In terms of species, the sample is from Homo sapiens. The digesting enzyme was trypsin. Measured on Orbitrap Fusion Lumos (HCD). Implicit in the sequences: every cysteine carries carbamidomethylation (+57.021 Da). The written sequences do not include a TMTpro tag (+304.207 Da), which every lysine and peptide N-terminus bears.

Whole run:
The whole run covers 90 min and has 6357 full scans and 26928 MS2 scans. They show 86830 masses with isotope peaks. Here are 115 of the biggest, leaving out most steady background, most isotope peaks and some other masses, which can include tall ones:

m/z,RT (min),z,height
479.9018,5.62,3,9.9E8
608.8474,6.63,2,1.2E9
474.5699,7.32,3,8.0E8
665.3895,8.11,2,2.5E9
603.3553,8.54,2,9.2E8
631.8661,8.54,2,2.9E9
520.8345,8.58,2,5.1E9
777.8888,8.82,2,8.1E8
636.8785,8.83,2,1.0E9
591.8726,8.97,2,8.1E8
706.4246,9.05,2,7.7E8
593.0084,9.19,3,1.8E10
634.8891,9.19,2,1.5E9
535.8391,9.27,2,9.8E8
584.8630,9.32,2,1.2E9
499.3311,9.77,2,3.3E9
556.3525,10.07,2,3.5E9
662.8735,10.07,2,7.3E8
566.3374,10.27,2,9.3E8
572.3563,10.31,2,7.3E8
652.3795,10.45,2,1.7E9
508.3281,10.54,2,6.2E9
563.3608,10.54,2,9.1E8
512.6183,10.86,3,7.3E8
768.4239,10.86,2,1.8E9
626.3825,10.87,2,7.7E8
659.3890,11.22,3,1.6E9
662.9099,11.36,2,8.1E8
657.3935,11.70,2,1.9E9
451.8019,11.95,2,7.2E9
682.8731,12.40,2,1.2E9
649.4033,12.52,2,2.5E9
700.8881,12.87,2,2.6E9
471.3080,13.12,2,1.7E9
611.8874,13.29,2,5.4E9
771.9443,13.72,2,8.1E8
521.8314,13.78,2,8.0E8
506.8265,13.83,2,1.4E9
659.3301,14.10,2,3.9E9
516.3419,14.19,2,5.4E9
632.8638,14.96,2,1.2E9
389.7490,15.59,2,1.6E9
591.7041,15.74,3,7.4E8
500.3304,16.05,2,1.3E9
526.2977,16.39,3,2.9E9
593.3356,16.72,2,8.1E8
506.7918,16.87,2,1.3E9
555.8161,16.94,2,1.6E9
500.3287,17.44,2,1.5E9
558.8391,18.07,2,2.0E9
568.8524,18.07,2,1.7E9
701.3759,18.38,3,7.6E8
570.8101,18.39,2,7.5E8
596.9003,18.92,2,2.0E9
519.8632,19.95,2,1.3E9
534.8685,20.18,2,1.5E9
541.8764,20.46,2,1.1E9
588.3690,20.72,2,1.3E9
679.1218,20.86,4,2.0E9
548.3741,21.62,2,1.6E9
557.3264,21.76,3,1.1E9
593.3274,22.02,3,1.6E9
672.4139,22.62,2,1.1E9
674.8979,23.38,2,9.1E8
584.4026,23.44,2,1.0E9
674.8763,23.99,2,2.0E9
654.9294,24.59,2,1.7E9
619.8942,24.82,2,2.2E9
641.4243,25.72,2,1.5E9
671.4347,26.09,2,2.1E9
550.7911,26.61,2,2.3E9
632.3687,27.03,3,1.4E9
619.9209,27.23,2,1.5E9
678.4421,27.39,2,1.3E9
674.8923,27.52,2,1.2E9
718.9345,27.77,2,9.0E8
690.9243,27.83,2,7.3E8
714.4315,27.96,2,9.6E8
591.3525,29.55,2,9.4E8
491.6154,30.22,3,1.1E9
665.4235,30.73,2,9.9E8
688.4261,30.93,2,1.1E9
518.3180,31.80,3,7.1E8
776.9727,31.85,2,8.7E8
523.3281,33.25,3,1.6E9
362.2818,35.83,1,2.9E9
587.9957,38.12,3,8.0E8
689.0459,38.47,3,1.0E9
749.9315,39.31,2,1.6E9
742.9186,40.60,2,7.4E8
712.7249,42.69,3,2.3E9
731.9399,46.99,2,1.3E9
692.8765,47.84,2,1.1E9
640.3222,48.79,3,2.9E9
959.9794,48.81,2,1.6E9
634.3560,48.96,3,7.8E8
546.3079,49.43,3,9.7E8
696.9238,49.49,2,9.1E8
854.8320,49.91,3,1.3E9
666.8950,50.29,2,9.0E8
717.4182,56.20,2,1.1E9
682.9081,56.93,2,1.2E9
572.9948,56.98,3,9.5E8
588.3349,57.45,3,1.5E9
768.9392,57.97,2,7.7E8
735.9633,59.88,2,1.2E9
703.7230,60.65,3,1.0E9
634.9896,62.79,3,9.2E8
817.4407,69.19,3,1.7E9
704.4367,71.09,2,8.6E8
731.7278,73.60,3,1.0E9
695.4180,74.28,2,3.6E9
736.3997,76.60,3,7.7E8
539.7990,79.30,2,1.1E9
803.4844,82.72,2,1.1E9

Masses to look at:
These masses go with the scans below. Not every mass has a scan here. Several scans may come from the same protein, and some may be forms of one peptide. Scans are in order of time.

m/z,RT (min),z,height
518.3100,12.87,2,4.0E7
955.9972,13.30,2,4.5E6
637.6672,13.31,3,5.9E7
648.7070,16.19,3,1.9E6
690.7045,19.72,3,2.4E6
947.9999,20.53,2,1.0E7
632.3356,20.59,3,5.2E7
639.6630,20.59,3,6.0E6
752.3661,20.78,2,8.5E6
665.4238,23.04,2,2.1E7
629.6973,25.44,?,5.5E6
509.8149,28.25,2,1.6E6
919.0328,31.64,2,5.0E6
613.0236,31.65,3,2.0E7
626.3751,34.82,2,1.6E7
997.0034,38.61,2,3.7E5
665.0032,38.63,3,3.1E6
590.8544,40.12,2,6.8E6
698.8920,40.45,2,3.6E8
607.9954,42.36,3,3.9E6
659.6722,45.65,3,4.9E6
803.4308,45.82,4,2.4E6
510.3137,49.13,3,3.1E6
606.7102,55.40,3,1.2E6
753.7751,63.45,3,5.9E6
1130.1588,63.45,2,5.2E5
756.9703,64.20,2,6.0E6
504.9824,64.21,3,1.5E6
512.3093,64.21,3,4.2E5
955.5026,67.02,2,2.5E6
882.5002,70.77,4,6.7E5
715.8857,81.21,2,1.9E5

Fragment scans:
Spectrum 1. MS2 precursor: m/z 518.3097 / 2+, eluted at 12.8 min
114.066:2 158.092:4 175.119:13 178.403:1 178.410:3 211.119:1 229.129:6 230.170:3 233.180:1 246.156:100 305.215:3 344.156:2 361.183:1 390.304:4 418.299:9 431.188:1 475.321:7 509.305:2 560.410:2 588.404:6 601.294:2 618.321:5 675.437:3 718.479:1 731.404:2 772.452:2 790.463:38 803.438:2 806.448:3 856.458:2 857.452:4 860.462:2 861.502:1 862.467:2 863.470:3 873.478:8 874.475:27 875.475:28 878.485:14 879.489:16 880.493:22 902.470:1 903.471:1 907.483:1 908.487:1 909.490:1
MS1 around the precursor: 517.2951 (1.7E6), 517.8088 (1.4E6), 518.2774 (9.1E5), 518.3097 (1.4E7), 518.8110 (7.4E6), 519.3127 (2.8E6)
Putative IDs:
#1 IGLSDAR, probability 99%
Protein: Polymerase delta-interacting protein 3 (POLDIP3, Q9BY77)
Marked peaks: 246.156 y2 | 790.463 b5 | 175.119 y1 | 418.299 b1 | 475.321 b2 | 588.404 b3 | 229.129 y2-NH3 | 618.321 y6 | 158.092 y1-NH3 | 390.304 a1 | 675.437 b4 | 305.215 tag ion | 560.410 a3 | 601.294 y6-NH3 | 509.305 prec-H2O(2+) | 772.452 b5-H2O | 344.156 y3-NH3 | 431.188 y4-NH3 | 861.502 b6 | 361.183 y3

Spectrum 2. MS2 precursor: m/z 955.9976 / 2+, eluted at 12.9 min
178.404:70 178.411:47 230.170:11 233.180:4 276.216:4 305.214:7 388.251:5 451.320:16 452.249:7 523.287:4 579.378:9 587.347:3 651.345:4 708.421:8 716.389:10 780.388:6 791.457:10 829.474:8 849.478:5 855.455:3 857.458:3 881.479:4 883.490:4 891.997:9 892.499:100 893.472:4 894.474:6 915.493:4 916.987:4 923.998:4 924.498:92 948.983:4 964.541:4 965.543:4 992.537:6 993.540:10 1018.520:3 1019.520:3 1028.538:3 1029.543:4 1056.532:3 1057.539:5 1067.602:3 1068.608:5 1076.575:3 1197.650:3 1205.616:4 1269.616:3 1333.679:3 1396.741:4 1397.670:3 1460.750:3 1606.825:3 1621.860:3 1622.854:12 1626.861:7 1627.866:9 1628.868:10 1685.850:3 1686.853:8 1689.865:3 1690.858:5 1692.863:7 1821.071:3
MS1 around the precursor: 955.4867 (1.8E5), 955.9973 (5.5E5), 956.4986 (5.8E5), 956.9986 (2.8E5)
Putative IDs:
#1 M[Oxidation]AQELYM[Oxidation]EQK, probability 90%
Protein: Eukaryotic translation initiation factor 3 subunit B (EIF3B, P55884)
Marked peaks: 451.320 y1 | 716.389 b4-CH4SO | 791.457 y4-CH4SO | 579.378 y2 | 708.421 y3 | 829.474 b5-CH4SO | 305.214 tag ion | 452.249 b1 | 780.388 b4 | 992.537 b6-CH4SO | 893.472 b5 | 651.345 b3 | 523.287 b2 | 923.998 prec-CH4SO(2+) | 1056.532 b6 | 587.347 b3-CH4SO | 1019.520 y5 M+1 | 1018.520 y5 | 855.455 y4 | 1067.602 y6-CH4SO | 1028.538 a6

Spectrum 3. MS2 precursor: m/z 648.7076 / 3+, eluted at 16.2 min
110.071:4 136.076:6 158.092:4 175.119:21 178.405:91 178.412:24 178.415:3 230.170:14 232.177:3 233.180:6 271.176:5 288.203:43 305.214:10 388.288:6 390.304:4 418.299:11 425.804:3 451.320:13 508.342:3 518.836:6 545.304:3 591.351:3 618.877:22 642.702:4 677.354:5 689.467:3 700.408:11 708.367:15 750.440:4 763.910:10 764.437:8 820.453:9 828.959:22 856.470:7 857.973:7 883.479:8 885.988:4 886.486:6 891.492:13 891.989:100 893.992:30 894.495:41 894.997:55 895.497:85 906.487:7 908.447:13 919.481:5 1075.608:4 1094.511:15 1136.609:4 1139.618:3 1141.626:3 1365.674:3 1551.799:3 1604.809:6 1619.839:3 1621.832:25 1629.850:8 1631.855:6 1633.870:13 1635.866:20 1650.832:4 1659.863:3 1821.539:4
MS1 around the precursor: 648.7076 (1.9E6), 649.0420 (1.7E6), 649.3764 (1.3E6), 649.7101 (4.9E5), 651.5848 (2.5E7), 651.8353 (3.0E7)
Putative IDs:
#1 LKGEAEYQEIR, probability 99%
Protein: Nectin-1 (NECTIN1, Q15223)
Marked peaks: 288.203 y2 | 828.959 b9(2+) | 618.877 b6(2+) | 175.119 y1 | 708.367 y5 | 1094.511 y9 | 908.447 y7 | 418.299 b1 | 700.408 b7(2+) | 763.910 y10(2+) | 305.214 tag ion | 820.453 b9-NH3(2+) | 764.437 b8(2+) | 136.076 imm(Y) | 518.836 b4(2+) | 271.176 y2-NH3 | 158.092 y1-NH3 | 642.702 prec-H2O(3+) | 390.304 a1 | 425.804 b2(2+) | 545.304 y4

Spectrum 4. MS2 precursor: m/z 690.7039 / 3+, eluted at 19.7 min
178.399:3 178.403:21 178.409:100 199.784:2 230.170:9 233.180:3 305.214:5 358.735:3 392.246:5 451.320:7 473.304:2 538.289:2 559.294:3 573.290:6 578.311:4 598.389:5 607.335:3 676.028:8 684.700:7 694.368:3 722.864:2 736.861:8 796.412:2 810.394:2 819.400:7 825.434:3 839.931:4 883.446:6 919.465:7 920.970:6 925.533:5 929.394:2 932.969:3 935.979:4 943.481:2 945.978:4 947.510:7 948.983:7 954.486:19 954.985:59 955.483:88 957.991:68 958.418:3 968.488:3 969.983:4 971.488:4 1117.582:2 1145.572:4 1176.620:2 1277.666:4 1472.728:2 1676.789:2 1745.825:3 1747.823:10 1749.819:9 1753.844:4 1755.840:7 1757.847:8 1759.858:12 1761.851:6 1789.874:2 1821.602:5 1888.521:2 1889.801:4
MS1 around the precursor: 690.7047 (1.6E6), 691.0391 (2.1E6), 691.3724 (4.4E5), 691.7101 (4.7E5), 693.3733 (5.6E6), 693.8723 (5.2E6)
Putative IDs:
#1 SSGASVTTQPTEFK plus a sodium ion in place of a proton (+21.982 Da), site not determined, probability 40%
#2 anything else, probability 60%
Protein: Polymerase delta-interacting protein 3 (POLDIP3, Q9BY77), if the peptide is right
Marked peaks: 684.700 prec-H2O(3+) | 947.510 y5 | 451.320 y1 | 305.214 tag ion | 598.389 y2 | 392.246 b1 | 839.931 y13(2+) | 1277.666 y8 | 694.368 b5 | 607.335 b4 | 796.412 y12(2+) | 1176.620 y7 | 538.289 y6(2+) | 1472.728 b12

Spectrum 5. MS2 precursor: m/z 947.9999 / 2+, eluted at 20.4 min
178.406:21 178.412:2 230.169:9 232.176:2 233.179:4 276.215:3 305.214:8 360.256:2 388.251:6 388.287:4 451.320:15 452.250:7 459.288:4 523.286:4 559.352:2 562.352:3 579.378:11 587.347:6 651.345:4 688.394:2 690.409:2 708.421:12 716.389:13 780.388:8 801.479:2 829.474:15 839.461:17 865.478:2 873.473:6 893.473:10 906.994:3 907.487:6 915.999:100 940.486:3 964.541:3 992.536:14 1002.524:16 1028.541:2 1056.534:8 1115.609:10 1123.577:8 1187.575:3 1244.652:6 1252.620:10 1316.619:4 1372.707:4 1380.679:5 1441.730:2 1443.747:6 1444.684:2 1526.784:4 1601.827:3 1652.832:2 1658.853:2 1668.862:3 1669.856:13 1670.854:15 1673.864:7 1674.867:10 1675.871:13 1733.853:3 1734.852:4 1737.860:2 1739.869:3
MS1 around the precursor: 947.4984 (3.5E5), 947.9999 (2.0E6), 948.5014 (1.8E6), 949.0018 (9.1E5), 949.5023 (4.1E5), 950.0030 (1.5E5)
Against scan 2, the neutral mass is about 16.00 Da lighter. Recurring here: that scan's b2, b3, b4, b5, b6, y1, y2 and y3. Moved by the same mass: scan 2's y4 to 839.461, y5 to 1002.524.
Putative IDs:
#1 M[Oxidation]AQELYMEQK, probability 99%
Protein: Eukaryotic translation initiation factor 3 subunit B (EIF3B, P55884)
Marked peaks: 915.999 prec-CH4SO(2+) | 839.461 y4 | 1002.524 y5 | 829.474 b5-CH4SO | 451.320 y1 | 992.536 b6-CH4SO | 716.389 b4-CH4SO | 708.421 y3 | 579.378 y2 | 893.473 b5 | 1115.609 y6 | 1252.620 b8-CH4SO | 1056.534 b6 | 780.388 b4 | 305.214 tag ion | 1123.577 b7-CH4SO | 452.250 b1 | 1244.652 y7 | 587.347 b3-CH4SO | 1443.747 y9 | 1380.679 b9-CH4SO | 1316.619 b8 | 1372.707 y8 | 651.345 b3 | 523.286 b2 | 459.288 b2-CH4SO | 1187.575 b7 | 562.352 y2-NH3 | 690.409 y3-H2O | 1028.541 a6 | 865.478 a5 | 1444.684 b9

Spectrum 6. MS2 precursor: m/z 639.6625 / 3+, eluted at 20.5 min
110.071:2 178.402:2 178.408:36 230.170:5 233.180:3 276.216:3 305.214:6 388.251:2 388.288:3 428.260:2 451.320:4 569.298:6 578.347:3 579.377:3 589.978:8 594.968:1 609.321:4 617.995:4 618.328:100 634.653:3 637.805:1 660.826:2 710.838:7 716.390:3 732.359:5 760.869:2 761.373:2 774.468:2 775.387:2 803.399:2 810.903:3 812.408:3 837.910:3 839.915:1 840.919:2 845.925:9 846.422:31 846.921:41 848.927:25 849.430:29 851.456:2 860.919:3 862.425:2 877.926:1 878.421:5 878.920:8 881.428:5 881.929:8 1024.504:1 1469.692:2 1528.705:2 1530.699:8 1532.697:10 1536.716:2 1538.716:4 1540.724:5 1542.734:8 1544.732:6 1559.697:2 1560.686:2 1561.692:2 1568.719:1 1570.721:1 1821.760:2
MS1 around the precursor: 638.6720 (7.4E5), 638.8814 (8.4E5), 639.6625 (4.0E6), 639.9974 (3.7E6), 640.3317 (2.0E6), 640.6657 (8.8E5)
Putative IDs: none found

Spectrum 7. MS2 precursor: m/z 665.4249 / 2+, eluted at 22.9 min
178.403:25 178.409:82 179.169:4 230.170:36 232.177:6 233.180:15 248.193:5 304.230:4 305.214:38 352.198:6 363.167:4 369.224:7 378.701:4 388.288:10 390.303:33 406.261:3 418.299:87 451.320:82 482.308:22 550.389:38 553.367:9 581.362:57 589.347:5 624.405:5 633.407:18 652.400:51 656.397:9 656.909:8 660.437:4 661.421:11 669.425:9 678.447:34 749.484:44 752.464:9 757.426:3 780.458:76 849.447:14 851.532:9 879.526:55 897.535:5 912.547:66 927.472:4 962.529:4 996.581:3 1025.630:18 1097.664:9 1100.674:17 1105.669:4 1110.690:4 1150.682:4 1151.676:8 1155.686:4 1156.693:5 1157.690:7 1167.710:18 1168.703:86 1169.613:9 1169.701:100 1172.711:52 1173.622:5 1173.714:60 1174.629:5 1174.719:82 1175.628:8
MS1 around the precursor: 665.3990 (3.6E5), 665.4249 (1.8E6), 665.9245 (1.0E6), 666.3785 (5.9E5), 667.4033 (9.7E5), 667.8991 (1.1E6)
Putative IDs: not identified

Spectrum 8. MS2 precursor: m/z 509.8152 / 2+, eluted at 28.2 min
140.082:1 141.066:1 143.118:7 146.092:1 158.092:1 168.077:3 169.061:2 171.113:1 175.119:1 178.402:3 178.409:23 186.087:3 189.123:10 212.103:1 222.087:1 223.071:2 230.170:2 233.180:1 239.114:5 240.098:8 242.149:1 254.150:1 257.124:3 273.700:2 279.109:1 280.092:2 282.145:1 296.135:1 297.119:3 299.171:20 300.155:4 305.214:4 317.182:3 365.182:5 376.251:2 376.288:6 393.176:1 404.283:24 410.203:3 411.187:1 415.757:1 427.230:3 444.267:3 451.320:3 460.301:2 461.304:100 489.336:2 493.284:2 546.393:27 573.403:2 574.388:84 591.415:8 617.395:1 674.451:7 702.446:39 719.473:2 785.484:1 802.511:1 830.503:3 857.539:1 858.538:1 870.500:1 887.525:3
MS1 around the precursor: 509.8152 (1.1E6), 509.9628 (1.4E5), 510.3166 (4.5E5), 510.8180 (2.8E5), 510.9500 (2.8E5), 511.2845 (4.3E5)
Putative IDs:
#1 VGIQQGL, probability 90%
#2 VGIQQGI, probability 5%
These differ only by I and L, which have the same mass.
Protein: Polymerase delta-interacting protein 3 (POLDIP3, Q9BY77) (or a close relative)
Marked peaks, taking the likeliest candidate: 461.304 b2 | 574.388 b3 | 702.446 b4 | 546.393 a3 | 404.283 b1 | 299.171 y3-H2O | 189.123 y2 | 674.451 a4 | 376.288 a1 | 305.214 tag ion | 300.155 y3-NH3 | 186.087 internal-QG | 427.230 y4-H2O | 257.124 internal-QQ | 317.182 y3 | 830.503 b5 | 887.525 b6 | 171.113 y2-H2O | 158.092 internal-QG-CO | 870.500 b6-NH3 | 802.511 a5 | 242.149 internal-IQ

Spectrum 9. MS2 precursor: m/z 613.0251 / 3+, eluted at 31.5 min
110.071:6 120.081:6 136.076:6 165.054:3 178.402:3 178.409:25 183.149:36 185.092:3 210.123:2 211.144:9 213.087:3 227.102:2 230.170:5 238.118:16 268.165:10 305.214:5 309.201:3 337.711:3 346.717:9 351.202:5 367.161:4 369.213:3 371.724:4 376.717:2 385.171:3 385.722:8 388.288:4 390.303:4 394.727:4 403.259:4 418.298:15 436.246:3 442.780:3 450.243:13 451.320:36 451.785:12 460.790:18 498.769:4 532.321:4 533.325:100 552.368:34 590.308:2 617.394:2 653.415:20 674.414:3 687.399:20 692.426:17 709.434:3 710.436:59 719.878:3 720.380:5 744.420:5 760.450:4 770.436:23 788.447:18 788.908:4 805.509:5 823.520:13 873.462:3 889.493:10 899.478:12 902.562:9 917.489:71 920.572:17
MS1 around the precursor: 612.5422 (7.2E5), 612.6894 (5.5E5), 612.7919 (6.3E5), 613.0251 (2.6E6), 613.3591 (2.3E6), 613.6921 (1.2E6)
Putative IDs:
#1 LDPGTEPLGTTK, probability 99%
Protein: Testis-expressed protein 264 (TEX264, Q9Y6I9)
Marked peaks: 533.325 b2 | 917.489 b6 | 710.436 y4 | 183.149 internal-PL-CO | 451.320 y1 | 552.368 y2 | 770.436 b5-H2O | 687.399 b4 | 653.415 y3 | 460.790 y6(2+) | 788.447 b5 | 692.426 y4-H2O | 920.572 y6 | 418.298 b1 | 823.520 y5 | 899.478 b6-H2O | 451.785 y6-H2O(2+) | 268.165 internal-PLG | 889.493 a6 | 902.562 y6-H2O | 211.144 internal-PL | 346.717 y4-H2O(2+) | 305.214 tag ion | 805.509 y5-H2O | 760.450 a5 | 390.303 a1 | 403.259 y5-H2O(2+) | 369.213 internal-PLGT | 185.092 internal-DP-CO | 213.087 internal-DP | 385.171 internal-PGTE | 227.102 internal-EP

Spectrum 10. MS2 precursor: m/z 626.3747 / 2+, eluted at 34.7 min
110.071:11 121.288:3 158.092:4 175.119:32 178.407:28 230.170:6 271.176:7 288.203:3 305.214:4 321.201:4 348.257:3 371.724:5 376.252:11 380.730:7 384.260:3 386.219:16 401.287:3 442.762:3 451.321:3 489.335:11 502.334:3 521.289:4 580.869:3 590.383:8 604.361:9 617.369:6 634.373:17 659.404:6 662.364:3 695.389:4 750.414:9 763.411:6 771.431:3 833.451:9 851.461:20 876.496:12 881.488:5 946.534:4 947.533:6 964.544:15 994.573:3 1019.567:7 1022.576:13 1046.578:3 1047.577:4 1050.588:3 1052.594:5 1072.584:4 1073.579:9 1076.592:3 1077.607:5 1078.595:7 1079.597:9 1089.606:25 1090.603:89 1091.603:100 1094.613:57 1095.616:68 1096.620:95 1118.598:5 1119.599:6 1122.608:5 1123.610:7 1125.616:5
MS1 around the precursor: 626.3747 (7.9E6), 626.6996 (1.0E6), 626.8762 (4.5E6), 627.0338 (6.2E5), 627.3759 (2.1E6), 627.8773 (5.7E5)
Putative IDs:
#1 ALTCTLLR, probability 99%
Protein: RNA N(6)-adenosine-methyltransferase METTL16 (METTL16, Q86W50)
Marked peaks: 175.119 y1 | 851.461 b5 | 964.544 b6 | 876.496 y7 | 376.252 b1 | 489.335 b2 | 750.414 b4 | 833.451 b5-H2O | 590.383 b3 | 271.176 y2-NH3 | 617.369 prec-H2O(2+) | 763.411 y6 | 158.092 y1-NH3 | 946.534 b6-H2O | 305.214 tag ion | 662.364 y5 | 502.334 y4 | 384.260 y3-NH3 | 348.257 a1 | 401.287 y3 | 288.203 y2

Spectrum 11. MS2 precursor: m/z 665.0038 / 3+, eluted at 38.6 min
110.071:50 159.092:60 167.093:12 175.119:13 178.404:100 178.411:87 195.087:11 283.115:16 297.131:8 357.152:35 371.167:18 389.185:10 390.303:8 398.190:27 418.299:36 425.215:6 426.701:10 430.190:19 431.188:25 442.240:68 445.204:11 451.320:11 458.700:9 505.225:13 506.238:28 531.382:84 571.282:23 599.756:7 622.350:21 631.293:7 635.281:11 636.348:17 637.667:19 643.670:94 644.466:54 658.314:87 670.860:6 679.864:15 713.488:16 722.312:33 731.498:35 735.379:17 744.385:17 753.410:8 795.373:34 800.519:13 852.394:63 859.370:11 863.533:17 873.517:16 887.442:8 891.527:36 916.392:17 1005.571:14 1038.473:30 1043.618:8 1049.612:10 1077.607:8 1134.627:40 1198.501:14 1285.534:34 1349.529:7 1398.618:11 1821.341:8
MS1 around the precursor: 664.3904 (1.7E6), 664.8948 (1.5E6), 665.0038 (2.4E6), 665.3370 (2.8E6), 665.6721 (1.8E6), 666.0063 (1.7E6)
Putative IDs:
#1 LLISCWGHSEPSM[Oxidation]R, probability 99%
Protein: 5'-3' exonuclease PLD3 (PLD3, Q8IV08)
Marked peaks: 643.670 prec-CH4SO(3+) | 658.314 y6-CH4SO | 531.382 b2 | 442.240 y4-CH4SO | 852.394 y8-CH4SO | 159.092 imm(W) | 644.466 b3 | 110.071 imm(H) | 1134.627 b7 | 891.527 b5 | 418.299 b1 | 731.498 b4 | 795.373 y7-CH4SO | 1285.534 y11-CH4SO | 722.312 y6 | 1038.473 y9-CH4SO | 506.238 y4 | 398.190 y7-CH4SO(2+) | 571.282 y5-CH4SO | 430.190 y7(2+) | 744.385 b10(2+) | 636.348 b8(2+) | 916.392 y8 | 735.379 b10-H2O(2+) | 863.533 a5 | 873.517 b5-H2O | 713.488 b4-H2O | 679.864 b9(2+) | 1198.501 y10-CH4SO | 175.119 y1 | 859.370 y7 | 1398.618 y12-CH4SO | 635.281 y5 | 426.701 y8-CH4SO(2+) | 1049.612 a6 | 458.700 y8(2+) | 1077.607 b6 | 390.303 a1 | 1349.529 y11 | 670.860 b9-H2O(2+)

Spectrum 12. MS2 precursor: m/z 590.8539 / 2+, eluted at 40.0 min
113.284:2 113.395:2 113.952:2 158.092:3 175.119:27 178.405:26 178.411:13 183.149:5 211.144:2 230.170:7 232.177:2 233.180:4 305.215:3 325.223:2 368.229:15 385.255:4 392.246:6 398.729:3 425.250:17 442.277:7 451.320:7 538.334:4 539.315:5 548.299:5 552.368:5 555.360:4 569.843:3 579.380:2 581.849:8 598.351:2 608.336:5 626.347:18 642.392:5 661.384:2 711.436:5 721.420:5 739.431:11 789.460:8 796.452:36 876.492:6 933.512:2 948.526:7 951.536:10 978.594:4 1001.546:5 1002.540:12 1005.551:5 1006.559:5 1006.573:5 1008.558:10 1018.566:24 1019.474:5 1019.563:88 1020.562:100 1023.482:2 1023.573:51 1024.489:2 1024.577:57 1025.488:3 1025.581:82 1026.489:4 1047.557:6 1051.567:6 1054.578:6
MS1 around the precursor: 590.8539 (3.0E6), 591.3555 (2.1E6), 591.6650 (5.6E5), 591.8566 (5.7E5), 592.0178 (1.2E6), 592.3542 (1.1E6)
Putative IDs:
#1 SFSLGPLR, probability 99%
Protein: Interferon-induced protein with tetratricopeptide repeats 5 (IFIT5, Q13325)
Marked peaks: 796.452 b5 | 175.119 y1 | 626.347 b3 | 425.250 y4-NH3 | 368.229 y3-NH3 | 739.431 b4 | 789.460 y7 | 581.849 prec-H2O(2+) | 442.277 y4 | 392.246 b1 | 539.315 b2 | 642.392 y6 | 721.420 b4-H2O | 711.436 a4 | 608.336 b3-H2O | 555.360 y5 | 385.255 y3 | 538.334 y5-NH3 | 305.215 tag ion | 158.092 y1-NH3 | 598.351 a3

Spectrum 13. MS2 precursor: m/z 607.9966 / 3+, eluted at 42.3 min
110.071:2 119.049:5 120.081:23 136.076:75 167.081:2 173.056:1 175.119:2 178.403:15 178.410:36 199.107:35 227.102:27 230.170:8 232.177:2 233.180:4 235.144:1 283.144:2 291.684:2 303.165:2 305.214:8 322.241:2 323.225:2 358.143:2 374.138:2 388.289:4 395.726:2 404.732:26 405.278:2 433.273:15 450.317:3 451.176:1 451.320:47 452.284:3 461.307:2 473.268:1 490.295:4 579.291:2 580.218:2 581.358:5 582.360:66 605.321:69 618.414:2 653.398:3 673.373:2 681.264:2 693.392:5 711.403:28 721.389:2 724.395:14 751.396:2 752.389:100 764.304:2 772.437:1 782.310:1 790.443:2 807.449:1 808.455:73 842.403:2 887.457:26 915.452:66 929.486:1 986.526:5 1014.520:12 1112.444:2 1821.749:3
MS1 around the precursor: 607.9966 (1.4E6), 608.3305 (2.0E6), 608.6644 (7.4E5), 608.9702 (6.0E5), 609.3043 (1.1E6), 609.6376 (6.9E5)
Putative IDs:
#1 QGDFYVPEMK, probability 99%
Protein: Testis-expressed protein 264 (TEX264, Q9Y6I9)
Marked peaks: 752.389 b4 | 136.076 imm(Y) | 808.455 y4 | 605.321 b3 | 915.452 b5 | 582.360 y2 | 451.320 y1 | 199.107 internal-PE-CO | 711.403 y3 | 227.102 internal-PE | 887.457 a5 | 404.732 y4(2+) | 120.081 imm(F) | 433.273 b1 | 724.395 a4 | 1014.520 b6 | 305.214 tag ion | 693.392 y3-H2O | 986.526 a6 | 490.295 b2 | 358.143 internal-PEM | 291.684 y2(2+) | 405.278 a1 | 790.443 y4-H2O | 395.726 y4-H2O(2+) | 173.056 internal-GD | 473.268 b2-NH3

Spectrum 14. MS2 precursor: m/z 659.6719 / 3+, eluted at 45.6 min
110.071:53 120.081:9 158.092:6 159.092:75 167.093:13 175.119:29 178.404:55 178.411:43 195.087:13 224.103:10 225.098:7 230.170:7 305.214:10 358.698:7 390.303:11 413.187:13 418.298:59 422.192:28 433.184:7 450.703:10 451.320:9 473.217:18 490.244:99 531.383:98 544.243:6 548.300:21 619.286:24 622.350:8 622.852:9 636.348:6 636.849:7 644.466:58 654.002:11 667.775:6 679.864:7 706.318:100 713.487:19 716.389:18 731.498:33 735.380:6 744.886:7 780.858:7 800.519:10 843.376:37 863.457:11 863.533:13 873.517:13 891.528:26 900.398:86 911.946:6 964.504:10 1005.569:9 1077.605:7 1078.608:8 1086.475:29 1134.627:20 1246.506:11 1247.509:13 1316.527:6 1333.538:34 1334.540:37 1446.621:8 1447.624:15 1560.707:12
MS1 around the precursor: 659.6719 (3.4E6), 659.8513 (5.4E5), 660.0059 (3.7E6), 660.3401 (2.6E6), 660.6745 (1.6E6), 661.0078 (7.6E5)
Relative to scan 11, this peptide measures about 16.00 Da lighter. Recurring here: scan 11's b3, b4, b5, b6, b7, b8(2+), b9(2+) and y1. Moved by the same mass, divided by the ion's charge: that scan's y4 to 490.244, y5 to 619.286, y6 to 706.318, y7 to 843.376, y7(2+) to 422.192.
Putative IDs:
#1 LLISCWGHSEPSMR, probability 99%
Protein: 5'-3' exonuclease PLD3 (PLD3, Q8IV08)
Marked peaks: 706.318 y6 | 490.244 y4 | 531.383 b2 | 900.398 y8 | 159.092 imm(W) | 418.298 b1 | 644.466 b3 | 110.071 imm(H) | 843.376 y7 | 1334.540 y11 M+1 | 1333.538 y11 | 731.498 b4 | 175.119 y1 | 1086.475 y9 | 422.192 y7(2+) | 891.528 b5 | 619.286 y5 | 1134.627 b7 | 713.487 b4-H2O | 473.217 y4-NH3 | 195.087 internal-GH | 167.093 internal-GH-CO | 863.533 a5 | 1247.509 y10 M+1 | 413.187 y7-H2O(2+) | 873.517 b5-H2O | 1246.506 y10 | 390.303 a1 | 654.002 prec-NH3(3+) | 305.214 tag ion | 450.703 y8(2+) | 1446.621 y12 | 1078.608 b6 M+1 | 636.849 b8(2+) M+1 | 1077.605 b6 | 679.864 b9(2+) | 225.098 internal-HS | 735.380 b10-H2O(2+) | 636.348 b8(2+) | 158.092 y1-NH3

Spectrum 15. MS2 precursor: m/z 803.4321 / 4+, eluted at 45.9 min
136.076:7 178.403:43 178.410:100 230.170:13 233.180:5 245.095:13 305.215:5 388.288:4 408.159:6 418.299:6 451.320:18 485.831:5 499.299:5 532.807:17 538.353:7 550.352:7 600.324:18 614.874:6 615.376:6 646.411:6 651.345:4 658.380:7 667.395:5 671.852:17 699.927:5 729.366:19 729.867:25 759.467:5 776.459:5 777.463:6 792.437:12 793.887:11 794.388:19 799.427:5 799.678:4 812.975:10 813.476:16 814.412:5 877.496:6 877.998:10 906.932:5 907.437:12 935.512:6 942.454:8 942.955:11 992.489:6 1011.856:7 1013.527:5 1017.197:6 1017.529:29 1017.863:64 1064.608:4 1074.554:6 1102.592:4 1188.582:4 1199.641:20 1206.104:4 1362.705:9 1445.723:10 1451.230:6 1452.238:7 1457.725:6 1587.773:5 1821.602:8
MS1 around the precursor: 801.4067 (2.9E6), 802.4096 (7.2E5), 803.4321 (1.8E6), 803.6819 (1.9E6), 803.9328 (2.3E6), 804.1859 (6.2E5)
Putative IDs:
#1 LLDRFDYDDEPEAVEESKK, probability 98%
Protein: SR-related and CTD-associated factor 4 (SCAF4, O95104)
Marked peaks: 729.867 b9(2+) M+1 | 729.366 b9(2+) | 794.388 b10(2+) M+1 | 451.320 y1 | 671.852 b8(2+) | 532.807 b6(2+) | 813.476 y9(2+) M+1 | 942.955 b13(2+) M+1 | 793.887 b10(2+) | 877.998 y10(2+) M+1 | 812.975 y9(2+) | 942.454 b13(2+) | 550.352 y4(2+) | 136.076 imm(Y) | 418.299 b1 | 646.411 b3 | 615.376 y5(2+) M+1 | 614.874 y5(2+) | 877.496 y10(2+) | 1457.725 b9 | 485.831 y3(2+) | 906.932 b12(2+) | 699.927 y7(2+) | 305.215 tag ion | 1064.608 b6

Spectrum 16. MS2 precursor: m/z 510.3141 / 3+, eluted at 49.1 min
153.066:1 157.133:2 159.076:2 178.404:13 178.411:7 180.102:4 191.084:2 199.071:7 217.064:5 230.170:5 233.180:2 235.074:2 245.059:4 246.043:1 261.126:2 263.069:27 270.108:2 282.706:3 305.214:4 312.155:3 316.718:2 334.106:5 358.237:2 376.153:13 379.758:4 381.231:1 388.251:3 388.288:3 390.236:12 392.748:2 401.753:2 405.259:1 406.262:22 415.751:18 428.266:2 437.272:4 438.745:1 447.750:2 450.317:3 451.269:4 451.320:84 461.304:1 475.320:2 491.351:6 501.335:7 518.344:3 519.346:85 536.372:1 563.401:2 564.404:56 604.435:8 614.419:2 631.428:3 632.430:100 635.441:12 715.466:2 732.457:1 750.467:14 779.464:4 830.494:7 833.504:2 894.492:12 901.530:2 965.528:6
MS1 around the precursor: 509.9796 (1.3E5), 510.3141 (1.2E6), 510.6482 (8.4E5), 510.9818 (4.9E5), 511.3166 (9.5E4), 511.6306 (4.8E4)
Putative IDs:
#1 TLLM[Oxidation]DALK, probability 99%
Protein: RNA N(6)-adenosine-methyltransferase METTL16 (METTL16, Q86W50)
Marked peaks: 632.430 b3 | 519.346 b2 | 451.320 y1 | 564.404 y2 | 263.069 internal-M[Oxidation]D | 406.262 b1 | 750.467 y4 | 376.153 internal-LM[Oxidation]D | 894.492 b5 | 635.441 y3 | 604.435 a3 | 501.335 b2-H2O | 830.494 b5-CH4SO | 491.351 a2 | 965.528 b6 | 334.106 internal-M[Oxidation]DA | 305.214 tag ion | 779.464 b4 | 282.706 y2(2+) | 901.530 b6-CH4SO | 261.126 internal-LM[Oxidation] | 715.466 b4-CH4SO | 614.419 b3-H2O | 833.504 y5-CH4SO | 235.074 internal-M[Oxidation]D-CO | 732.457 y4-H2O

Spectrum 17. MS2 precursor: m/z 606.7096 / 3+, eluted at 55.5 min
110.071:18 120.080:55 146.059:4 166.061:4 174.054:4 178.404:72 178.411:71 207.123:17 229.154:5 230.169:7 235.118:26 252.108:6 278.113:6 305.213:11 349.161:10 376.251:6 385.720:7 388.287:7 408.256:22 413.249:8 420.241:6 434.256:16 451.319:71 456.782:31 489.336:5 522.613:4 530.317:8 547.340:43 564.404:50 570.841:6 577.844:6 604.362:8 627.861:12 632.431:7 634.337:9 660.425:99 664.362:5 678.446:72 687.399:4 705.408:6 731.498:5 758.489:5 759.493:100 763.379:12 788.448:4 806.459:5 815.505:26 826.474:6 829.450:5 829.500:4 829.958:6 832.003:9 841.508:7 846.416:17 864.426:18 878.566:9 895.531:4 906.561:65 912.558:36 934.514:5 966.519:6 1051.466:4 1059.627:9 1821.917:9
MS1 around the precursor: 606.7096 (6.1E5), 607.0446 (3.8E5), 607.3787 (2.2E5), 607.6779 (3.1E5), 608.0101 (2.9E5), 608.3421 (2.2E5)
Putative IDs:
#1 ELIVFPHNLK, probability 99%
Protein: Nesprin-3 (SYNE3, Q6ZMZ3)
Marked peaks: 759.493 b4 | 660.425 b3 | 678.446 y3 | 451.319 y1 | 906.561 b5 | 120.080 imm(F) | 564.404 y2 | 547.340 b2 | 912.558 y5 | 456.782 y5(2+) | 235.118 internal-PH | 815.505 y4 | 408.256 y4(2+) | 110.071 imm(H) | 207.123 internal-PH-CO | 434.256 b1 | 627.861 b8(2+) | 305.213 tag ion | 349.161 internal-PHN | 878.566 a5 | 1059.627 y6 | 530.317 y6(2+) | 632.431 a3 | 252.108 internal-HN | 570.841 b7(2+) | 731.498 a4 | 895.531 y5-NH3

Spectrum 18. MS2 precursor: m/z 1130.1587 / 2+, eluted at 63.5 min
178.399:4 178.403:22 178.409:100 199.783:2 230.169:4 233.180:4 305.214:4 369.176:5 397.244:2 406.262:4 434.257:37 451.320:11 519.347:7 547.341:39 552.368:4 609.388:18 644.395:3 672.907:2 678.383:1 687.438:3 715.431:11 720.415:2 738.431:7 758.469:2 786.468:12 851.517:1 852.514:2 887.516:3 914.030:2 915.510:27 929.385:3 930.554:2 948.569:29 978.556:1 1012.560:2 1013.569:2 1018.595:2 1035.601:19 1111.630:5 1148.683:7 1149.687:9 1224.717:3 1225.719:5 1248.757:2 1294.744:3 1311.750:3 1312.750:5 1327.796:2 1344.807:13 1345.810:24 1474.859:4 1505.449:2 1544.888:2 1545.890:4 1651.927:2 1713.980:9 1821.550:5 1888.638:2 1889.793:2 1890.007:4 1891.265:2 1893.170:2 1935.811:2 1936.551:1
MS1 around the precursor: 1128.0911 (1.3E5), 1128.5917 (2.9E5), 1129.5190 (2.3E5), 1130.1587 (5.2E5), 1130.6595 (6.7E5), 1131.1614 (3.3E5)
Putative IDs:
#1 ELPAAEPVLSPLEGTK, probability 99%
Protein: Polymerase delta-interacting protein 3 (POLDIP3, Q9BY77)
Marked peaks: 547.341 b2 | 434.257 b1 | 948.569 y6 | 915.510 b6 | 1035.601 y7 | 609.388 y3 | 1344.807 y10 | 786.468 b5 | 715.431 b4 | 451.320 y1 | 1149.687 y8 M+1 | 738.431 y4 | 1148.683 y8 | 519.347 a2 | 1111.630 b8 | 1312.750 b10 M+1 | 369.176 internal-PAAE | 305.214 tag ion | 552.368 y2 | 406.262 a1 | 887.516 a6 | 1311.750 b10 | 1224.717 b9 | 644.395 b3 | 687.438 a4 | 397.244 internal-PVLS | 1013.569 b7 M+1 | 720.415 y4-H2O | 672.907 y10(2+) | 758.469 a5 | 1012.560 b7 | 930.554 y6-H2O | 1544.888 y12 | 851.517 y5

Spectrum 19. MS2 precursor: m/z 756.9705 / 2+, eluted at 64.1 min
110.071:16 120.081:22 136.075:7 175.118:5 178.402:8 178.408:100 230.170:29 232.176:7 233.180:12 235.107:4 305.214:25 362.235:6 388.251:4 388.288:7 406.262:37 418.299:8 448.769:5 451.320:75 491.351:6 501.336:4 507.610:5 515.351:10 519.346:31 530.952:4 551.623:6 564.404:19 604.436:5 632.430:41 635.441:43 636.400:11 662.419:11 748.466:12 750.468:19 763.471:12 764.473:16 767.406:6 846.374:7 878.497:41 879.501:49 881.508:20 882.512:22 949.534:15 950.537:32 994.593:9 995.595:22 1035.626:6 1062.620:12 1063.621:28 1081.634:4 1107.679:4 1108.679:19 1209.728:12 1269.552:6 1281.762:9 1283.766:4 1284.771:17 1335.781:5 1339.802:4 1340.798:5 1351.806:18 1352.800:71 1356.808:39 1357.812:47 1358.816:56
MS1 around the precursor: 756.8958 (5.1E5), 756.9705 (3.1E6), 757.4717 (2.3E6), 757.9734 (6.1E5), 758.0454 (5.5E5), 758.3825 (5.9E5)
Compared with scan 16, the neutral mass is about 15.99 Da lighter. The peaks in common include that scan's b1, b2, b3, y1, y2, y3 and y4. Shifted by that mass: scan 16's b4 to 763.471, b5 to 878.497, b6 to 949.534.
Putative IDs:
#1 TLLMDALK, probability 99%
Protein: RNA N(6)-adenosine-methyltransferase METTL16 (METTL16, Q86W50)
Marked peaks: 451.320 y1 | 635.441 y3 | 878.497 b5 | 632.430 b3 | 406.262 b1 | 519.346 b2 | 305.214 tag ion | 882.512 y5 M+1 | 881.508 y5 | 750.468 y4 | 564.404 y2 | 949.534 b6 | 763.471 b4 | 1062.620 b7 | 994.593 y6 | 491.351 a2 | 604.436 a3 | 501.336 b2-H2O | 1107.679 y7

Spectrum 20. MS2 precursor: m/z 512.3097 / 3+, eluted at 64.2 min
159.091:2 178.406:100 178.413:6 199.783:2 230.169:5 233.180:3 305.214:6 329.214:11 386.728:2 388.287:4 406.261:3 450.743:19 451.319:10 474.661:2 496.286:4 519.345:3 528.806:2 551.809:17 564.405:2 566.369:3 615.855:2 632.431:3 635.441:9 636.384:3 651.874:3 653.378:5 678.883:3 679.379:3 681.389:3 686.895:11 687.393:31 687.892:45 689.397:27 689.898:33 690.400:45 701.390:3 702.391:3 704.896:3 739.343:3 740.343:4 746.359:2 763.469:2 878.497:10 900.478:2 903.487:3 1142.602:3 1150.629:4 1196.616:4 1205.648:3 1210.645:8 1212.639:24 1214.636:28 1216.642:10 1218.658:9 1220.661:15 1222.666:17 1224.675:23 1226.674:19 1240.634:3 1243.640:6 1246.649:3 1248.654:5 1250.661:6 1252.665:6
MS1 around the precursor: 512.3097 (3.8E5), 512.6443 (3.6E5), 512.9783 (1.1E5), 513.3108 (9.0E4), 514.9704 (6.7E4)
Putative IDs:
#1 TLLMDALK with a sodium ion in place of a proton (+21.982 Da); the site is not settled, probability 40%
#2 anything else, probability 60%
Protein: RNA N(6)-adenosine-methyltransferase METTL16 (METTL16, Q86W50), if the peptide is right
Marked peaks: 451.319 y1 | 635.441 y3 | 305.214 tag ion | 406.261 b1 | 903.487 y5 | 632.431 b3 | 519.345 b2 | 386.728 y4(2+) | 564.405 y2 | 900.478 b5 | 763.469 b4

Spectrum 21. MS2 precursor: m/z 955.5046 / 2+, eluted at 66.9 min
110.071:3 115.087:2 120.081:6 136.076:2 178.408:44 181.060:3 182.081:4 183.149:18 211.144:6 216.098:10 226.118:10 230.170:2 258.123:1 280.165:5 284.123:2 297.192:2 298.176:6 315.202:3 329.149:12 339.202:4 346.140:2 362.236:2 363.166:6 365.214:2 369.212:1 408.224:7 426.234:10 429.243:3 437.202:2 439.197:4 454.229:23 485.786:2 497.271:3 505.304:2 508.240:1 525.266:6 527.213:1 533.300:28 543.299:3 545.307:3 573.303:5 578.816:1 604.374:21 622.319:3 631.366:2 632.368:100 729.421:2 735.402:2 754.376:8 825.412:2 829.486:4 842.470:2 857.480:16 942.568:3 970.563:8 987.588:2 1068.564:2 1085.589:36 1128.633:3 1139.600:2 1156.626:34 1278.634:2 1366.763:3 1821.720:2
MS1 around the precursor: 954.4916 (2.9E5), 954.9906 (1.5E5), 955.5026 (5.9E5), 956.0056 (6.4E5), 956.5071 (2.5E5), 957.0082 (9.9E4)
Putative IDs: unknown

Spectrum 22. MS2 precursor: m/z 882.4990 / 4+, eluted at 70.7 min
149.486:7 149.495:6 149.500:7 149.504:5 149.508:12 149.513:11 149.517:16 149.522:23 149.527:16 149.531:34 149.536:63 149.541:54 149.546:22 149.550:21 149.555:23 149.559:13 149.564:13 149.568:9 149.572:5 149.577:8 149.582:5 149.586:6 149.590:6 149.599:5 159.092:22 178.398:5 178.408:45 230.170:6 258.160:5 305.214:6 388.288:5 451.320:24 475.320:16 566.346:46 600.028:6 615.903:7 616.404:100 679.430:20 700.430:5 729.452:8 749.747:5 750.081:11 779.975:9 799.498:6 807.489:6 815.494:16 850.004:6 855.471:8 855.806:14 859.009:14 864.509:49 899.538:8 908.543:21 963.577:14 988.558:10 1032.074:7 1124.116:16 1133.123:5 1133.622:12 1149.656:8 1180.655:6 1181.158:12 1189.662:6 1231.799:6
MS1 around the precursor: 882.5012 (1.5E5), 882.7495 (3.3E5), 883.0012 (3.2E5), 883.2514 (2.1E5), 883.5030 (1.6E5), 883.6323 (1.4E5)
Putative IDs:
#1 GLPQVKPETASVCSTTLWVGQLDK, probability 99%
Protein: SR-related and CTD-associated factor 4 (SCAF4, O95104)
Marked peaks: 616.404 b6(2+) | 864.509 y5 | 566.346 y2 | 451.320 y1 | 159.092 imm(W) | 908.543 b12(2+) | 679.430 y3 | 815.494 b10(2+) | 475.320 b2 | 1124.116 b16-H2O(2+) | 859.009 b11(2+) | 963.577 y6 | 1181.158 b17-NH3(2+) | 1133.622 b16(2+) M+1 | 988.558 b13(2+) | 779.975 b9(2+) | 899.538 b12-H2O(2+) | 1149.656 y7 | 729.452 b8(2+) | 1032.074 b14(2+) | 1189.662 b17(2+) | 1180.655 b17-H2O(2+) | 807.489 y4 | 850.004 b11-H2O(2+) | 799.498 b5 | 305.214 tag ion | 1231.799 b6 | 1133.123 b16(2+) | 700.430 b4

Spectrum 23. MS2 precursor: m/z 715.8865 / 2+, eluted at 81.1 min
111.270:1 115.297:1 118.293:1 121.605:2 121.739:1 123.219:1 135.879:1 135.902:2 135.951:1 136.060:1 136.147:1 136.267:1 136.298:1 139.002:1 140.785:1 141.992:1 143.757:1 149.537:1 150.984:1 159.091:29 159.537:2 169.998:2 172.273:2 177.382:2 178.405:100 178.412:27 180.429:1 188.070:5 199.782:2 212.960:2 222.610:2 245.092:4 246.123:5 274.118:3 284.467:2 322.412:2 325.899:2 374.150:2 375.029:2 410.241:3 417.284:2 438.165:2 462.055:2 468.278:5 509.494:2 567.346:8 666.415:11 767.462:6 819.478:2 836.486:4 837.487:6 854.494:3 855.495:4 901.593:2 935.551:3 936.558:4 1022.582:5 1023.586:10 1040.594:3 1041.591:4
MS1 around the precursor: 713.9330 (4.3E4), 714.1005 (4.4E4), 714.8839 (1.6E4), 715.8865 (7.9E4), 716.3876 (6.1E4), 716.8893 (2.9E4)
Putative IDs:
#1 YVVTSVSWW, probability 99%
Protein: Eukaryotic translation initiation factor 3 subunit B (EIF3B, P55884)
Marked peaks: 159.091 imm(W) | 666.415 b3 | 567.346 b2 | 767.462 b4 | 468.278 b1 | 1022.582 b7-H2O | 836.486 b5-H2O | 1040.594 b7 | 854.494 b5 | 935.551 b6-H2O

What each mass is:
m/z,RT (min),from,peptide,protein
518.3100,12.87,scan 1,IGLSDAR,POLDIP3
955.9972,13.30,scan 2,M[Oxidation]AQELYM[Oxidation]EQK,EIF3B
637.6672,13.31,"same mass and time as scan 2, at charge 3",M[Oxidation]AQELYM[Oxidation]EQK,EIF3B
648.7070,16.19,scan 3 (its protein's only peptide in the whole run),LKGEAEYQEIR,NECTIN1 (rests on one peptide)
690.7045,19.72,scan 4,"SSGASVTTQPTEFK plus a sodium ion in place of a proton (+21.982 Da), site not determined (only a guess)","POLDIP3, if the peptide is right"
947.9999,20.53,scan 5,M[Oxidation]AQELYMEQK,EIF3B
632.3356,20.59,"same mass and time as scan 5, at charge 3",M[Oxidation]AQELYMEQK,EIF3B
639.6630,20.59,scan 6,unassigned,-
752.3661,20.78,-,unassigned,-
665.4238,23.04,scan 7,unassigned,-
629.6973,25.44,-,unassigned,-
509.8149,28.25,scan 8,VGIQQGL,POLDIP3 (or a close relative)
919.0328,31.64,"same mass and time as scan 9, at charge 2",LDPGTEPLGTTK,TEX264
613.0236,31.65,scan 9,LDPGTEPLGTTK,TEX264
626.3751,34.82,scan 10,ALTCTLLR,METTL16
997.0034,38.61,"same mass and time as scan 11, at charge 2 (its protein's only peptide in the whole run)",LLISCWGHSEPSM[Oxidation]R,PLD3 (rests on one peptide)
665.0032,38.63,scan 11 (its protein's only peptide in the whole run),LLISCWGHSEPSM[Oxidation]R,PLD3 (rests on one peptide)
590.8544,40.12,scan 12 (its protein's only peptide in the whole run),SFSLGPLR,IFIT5 (rests on one peptide)
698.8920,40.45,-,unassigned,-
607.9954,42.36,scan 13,QGDFYVPEMK,TEX264
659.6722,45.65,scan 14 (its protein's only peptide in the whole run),LLISCWGHSEPSMR,PLD3 (rests on one peptide)
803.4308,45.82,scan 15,LLDRFDYDDEPEAVEESKK,SCAF4
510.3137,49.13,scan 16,TLLM[Oxidation]DALK,METTL16
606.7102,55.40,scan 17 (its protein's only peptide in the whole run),ELIVFPHNLK,SYNE3 (rests on one peptide)
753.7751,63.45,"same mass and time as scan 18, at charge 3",ELPAAEPVLSPLEGTK,POLDIP3
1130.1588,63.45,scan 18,ELPAAEPVLSPLEGTK,POLDIP3
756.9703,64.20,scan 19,TLLMDALK,METTL16
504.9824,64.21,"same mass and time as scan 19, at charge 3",TLLMDALK,METTL16
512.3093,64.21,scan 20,"TLLMDALK plus a sodium ion in place of a proton (+21.982 Da), site not determined (only a guess)","METTL16, if the peptide is right"
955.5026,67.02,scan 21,unassigned,-
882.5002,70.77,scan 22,GLPQVKPETASVCSTTLWVGQLDK,SCAF4
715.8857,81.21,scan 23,YVVTSVSWW,EIF3B

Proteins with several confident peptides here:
- Scans 1, 8 and 18: 3 peptides of Polymerase delta-interacting protein 3 (POLDIP3, Q9BY77). These scans cover residues 34-40, 60-66 and 266-281 of its 421 residues. 1 of the peptides could also come from a close relative. Scan 4 may belong here too.
- Scans 2, 5 and 23: 2 peptides of Eukaryotic translation initiation factor 3 subunit B (EIF3B, P55884). These scans cover residues 665-673 and 763-772 of its 814 residues.
- Scans 9 and 13: 2 peptides of Testis-expressed protein 264 (TEX264, Q9Y6I9). These scans cover residues 187-196 and 289-300 of its 313 residues.
- Scans 10, 16 and 19: 2 peptides of RNA N(6)-adenosine-methyltransferase METTL16 (METTL16, Q86W50). These scans cover residues 54-61 and 164-171 of its 562 residues. Scan 20 may belong here too.
- Scans 15 and 22: 2 peptides of SR-related and CTD-associated factor 4 (SCAF4, O95104). These scans cover residues 261-279 and 494-517 of its 1147 residues.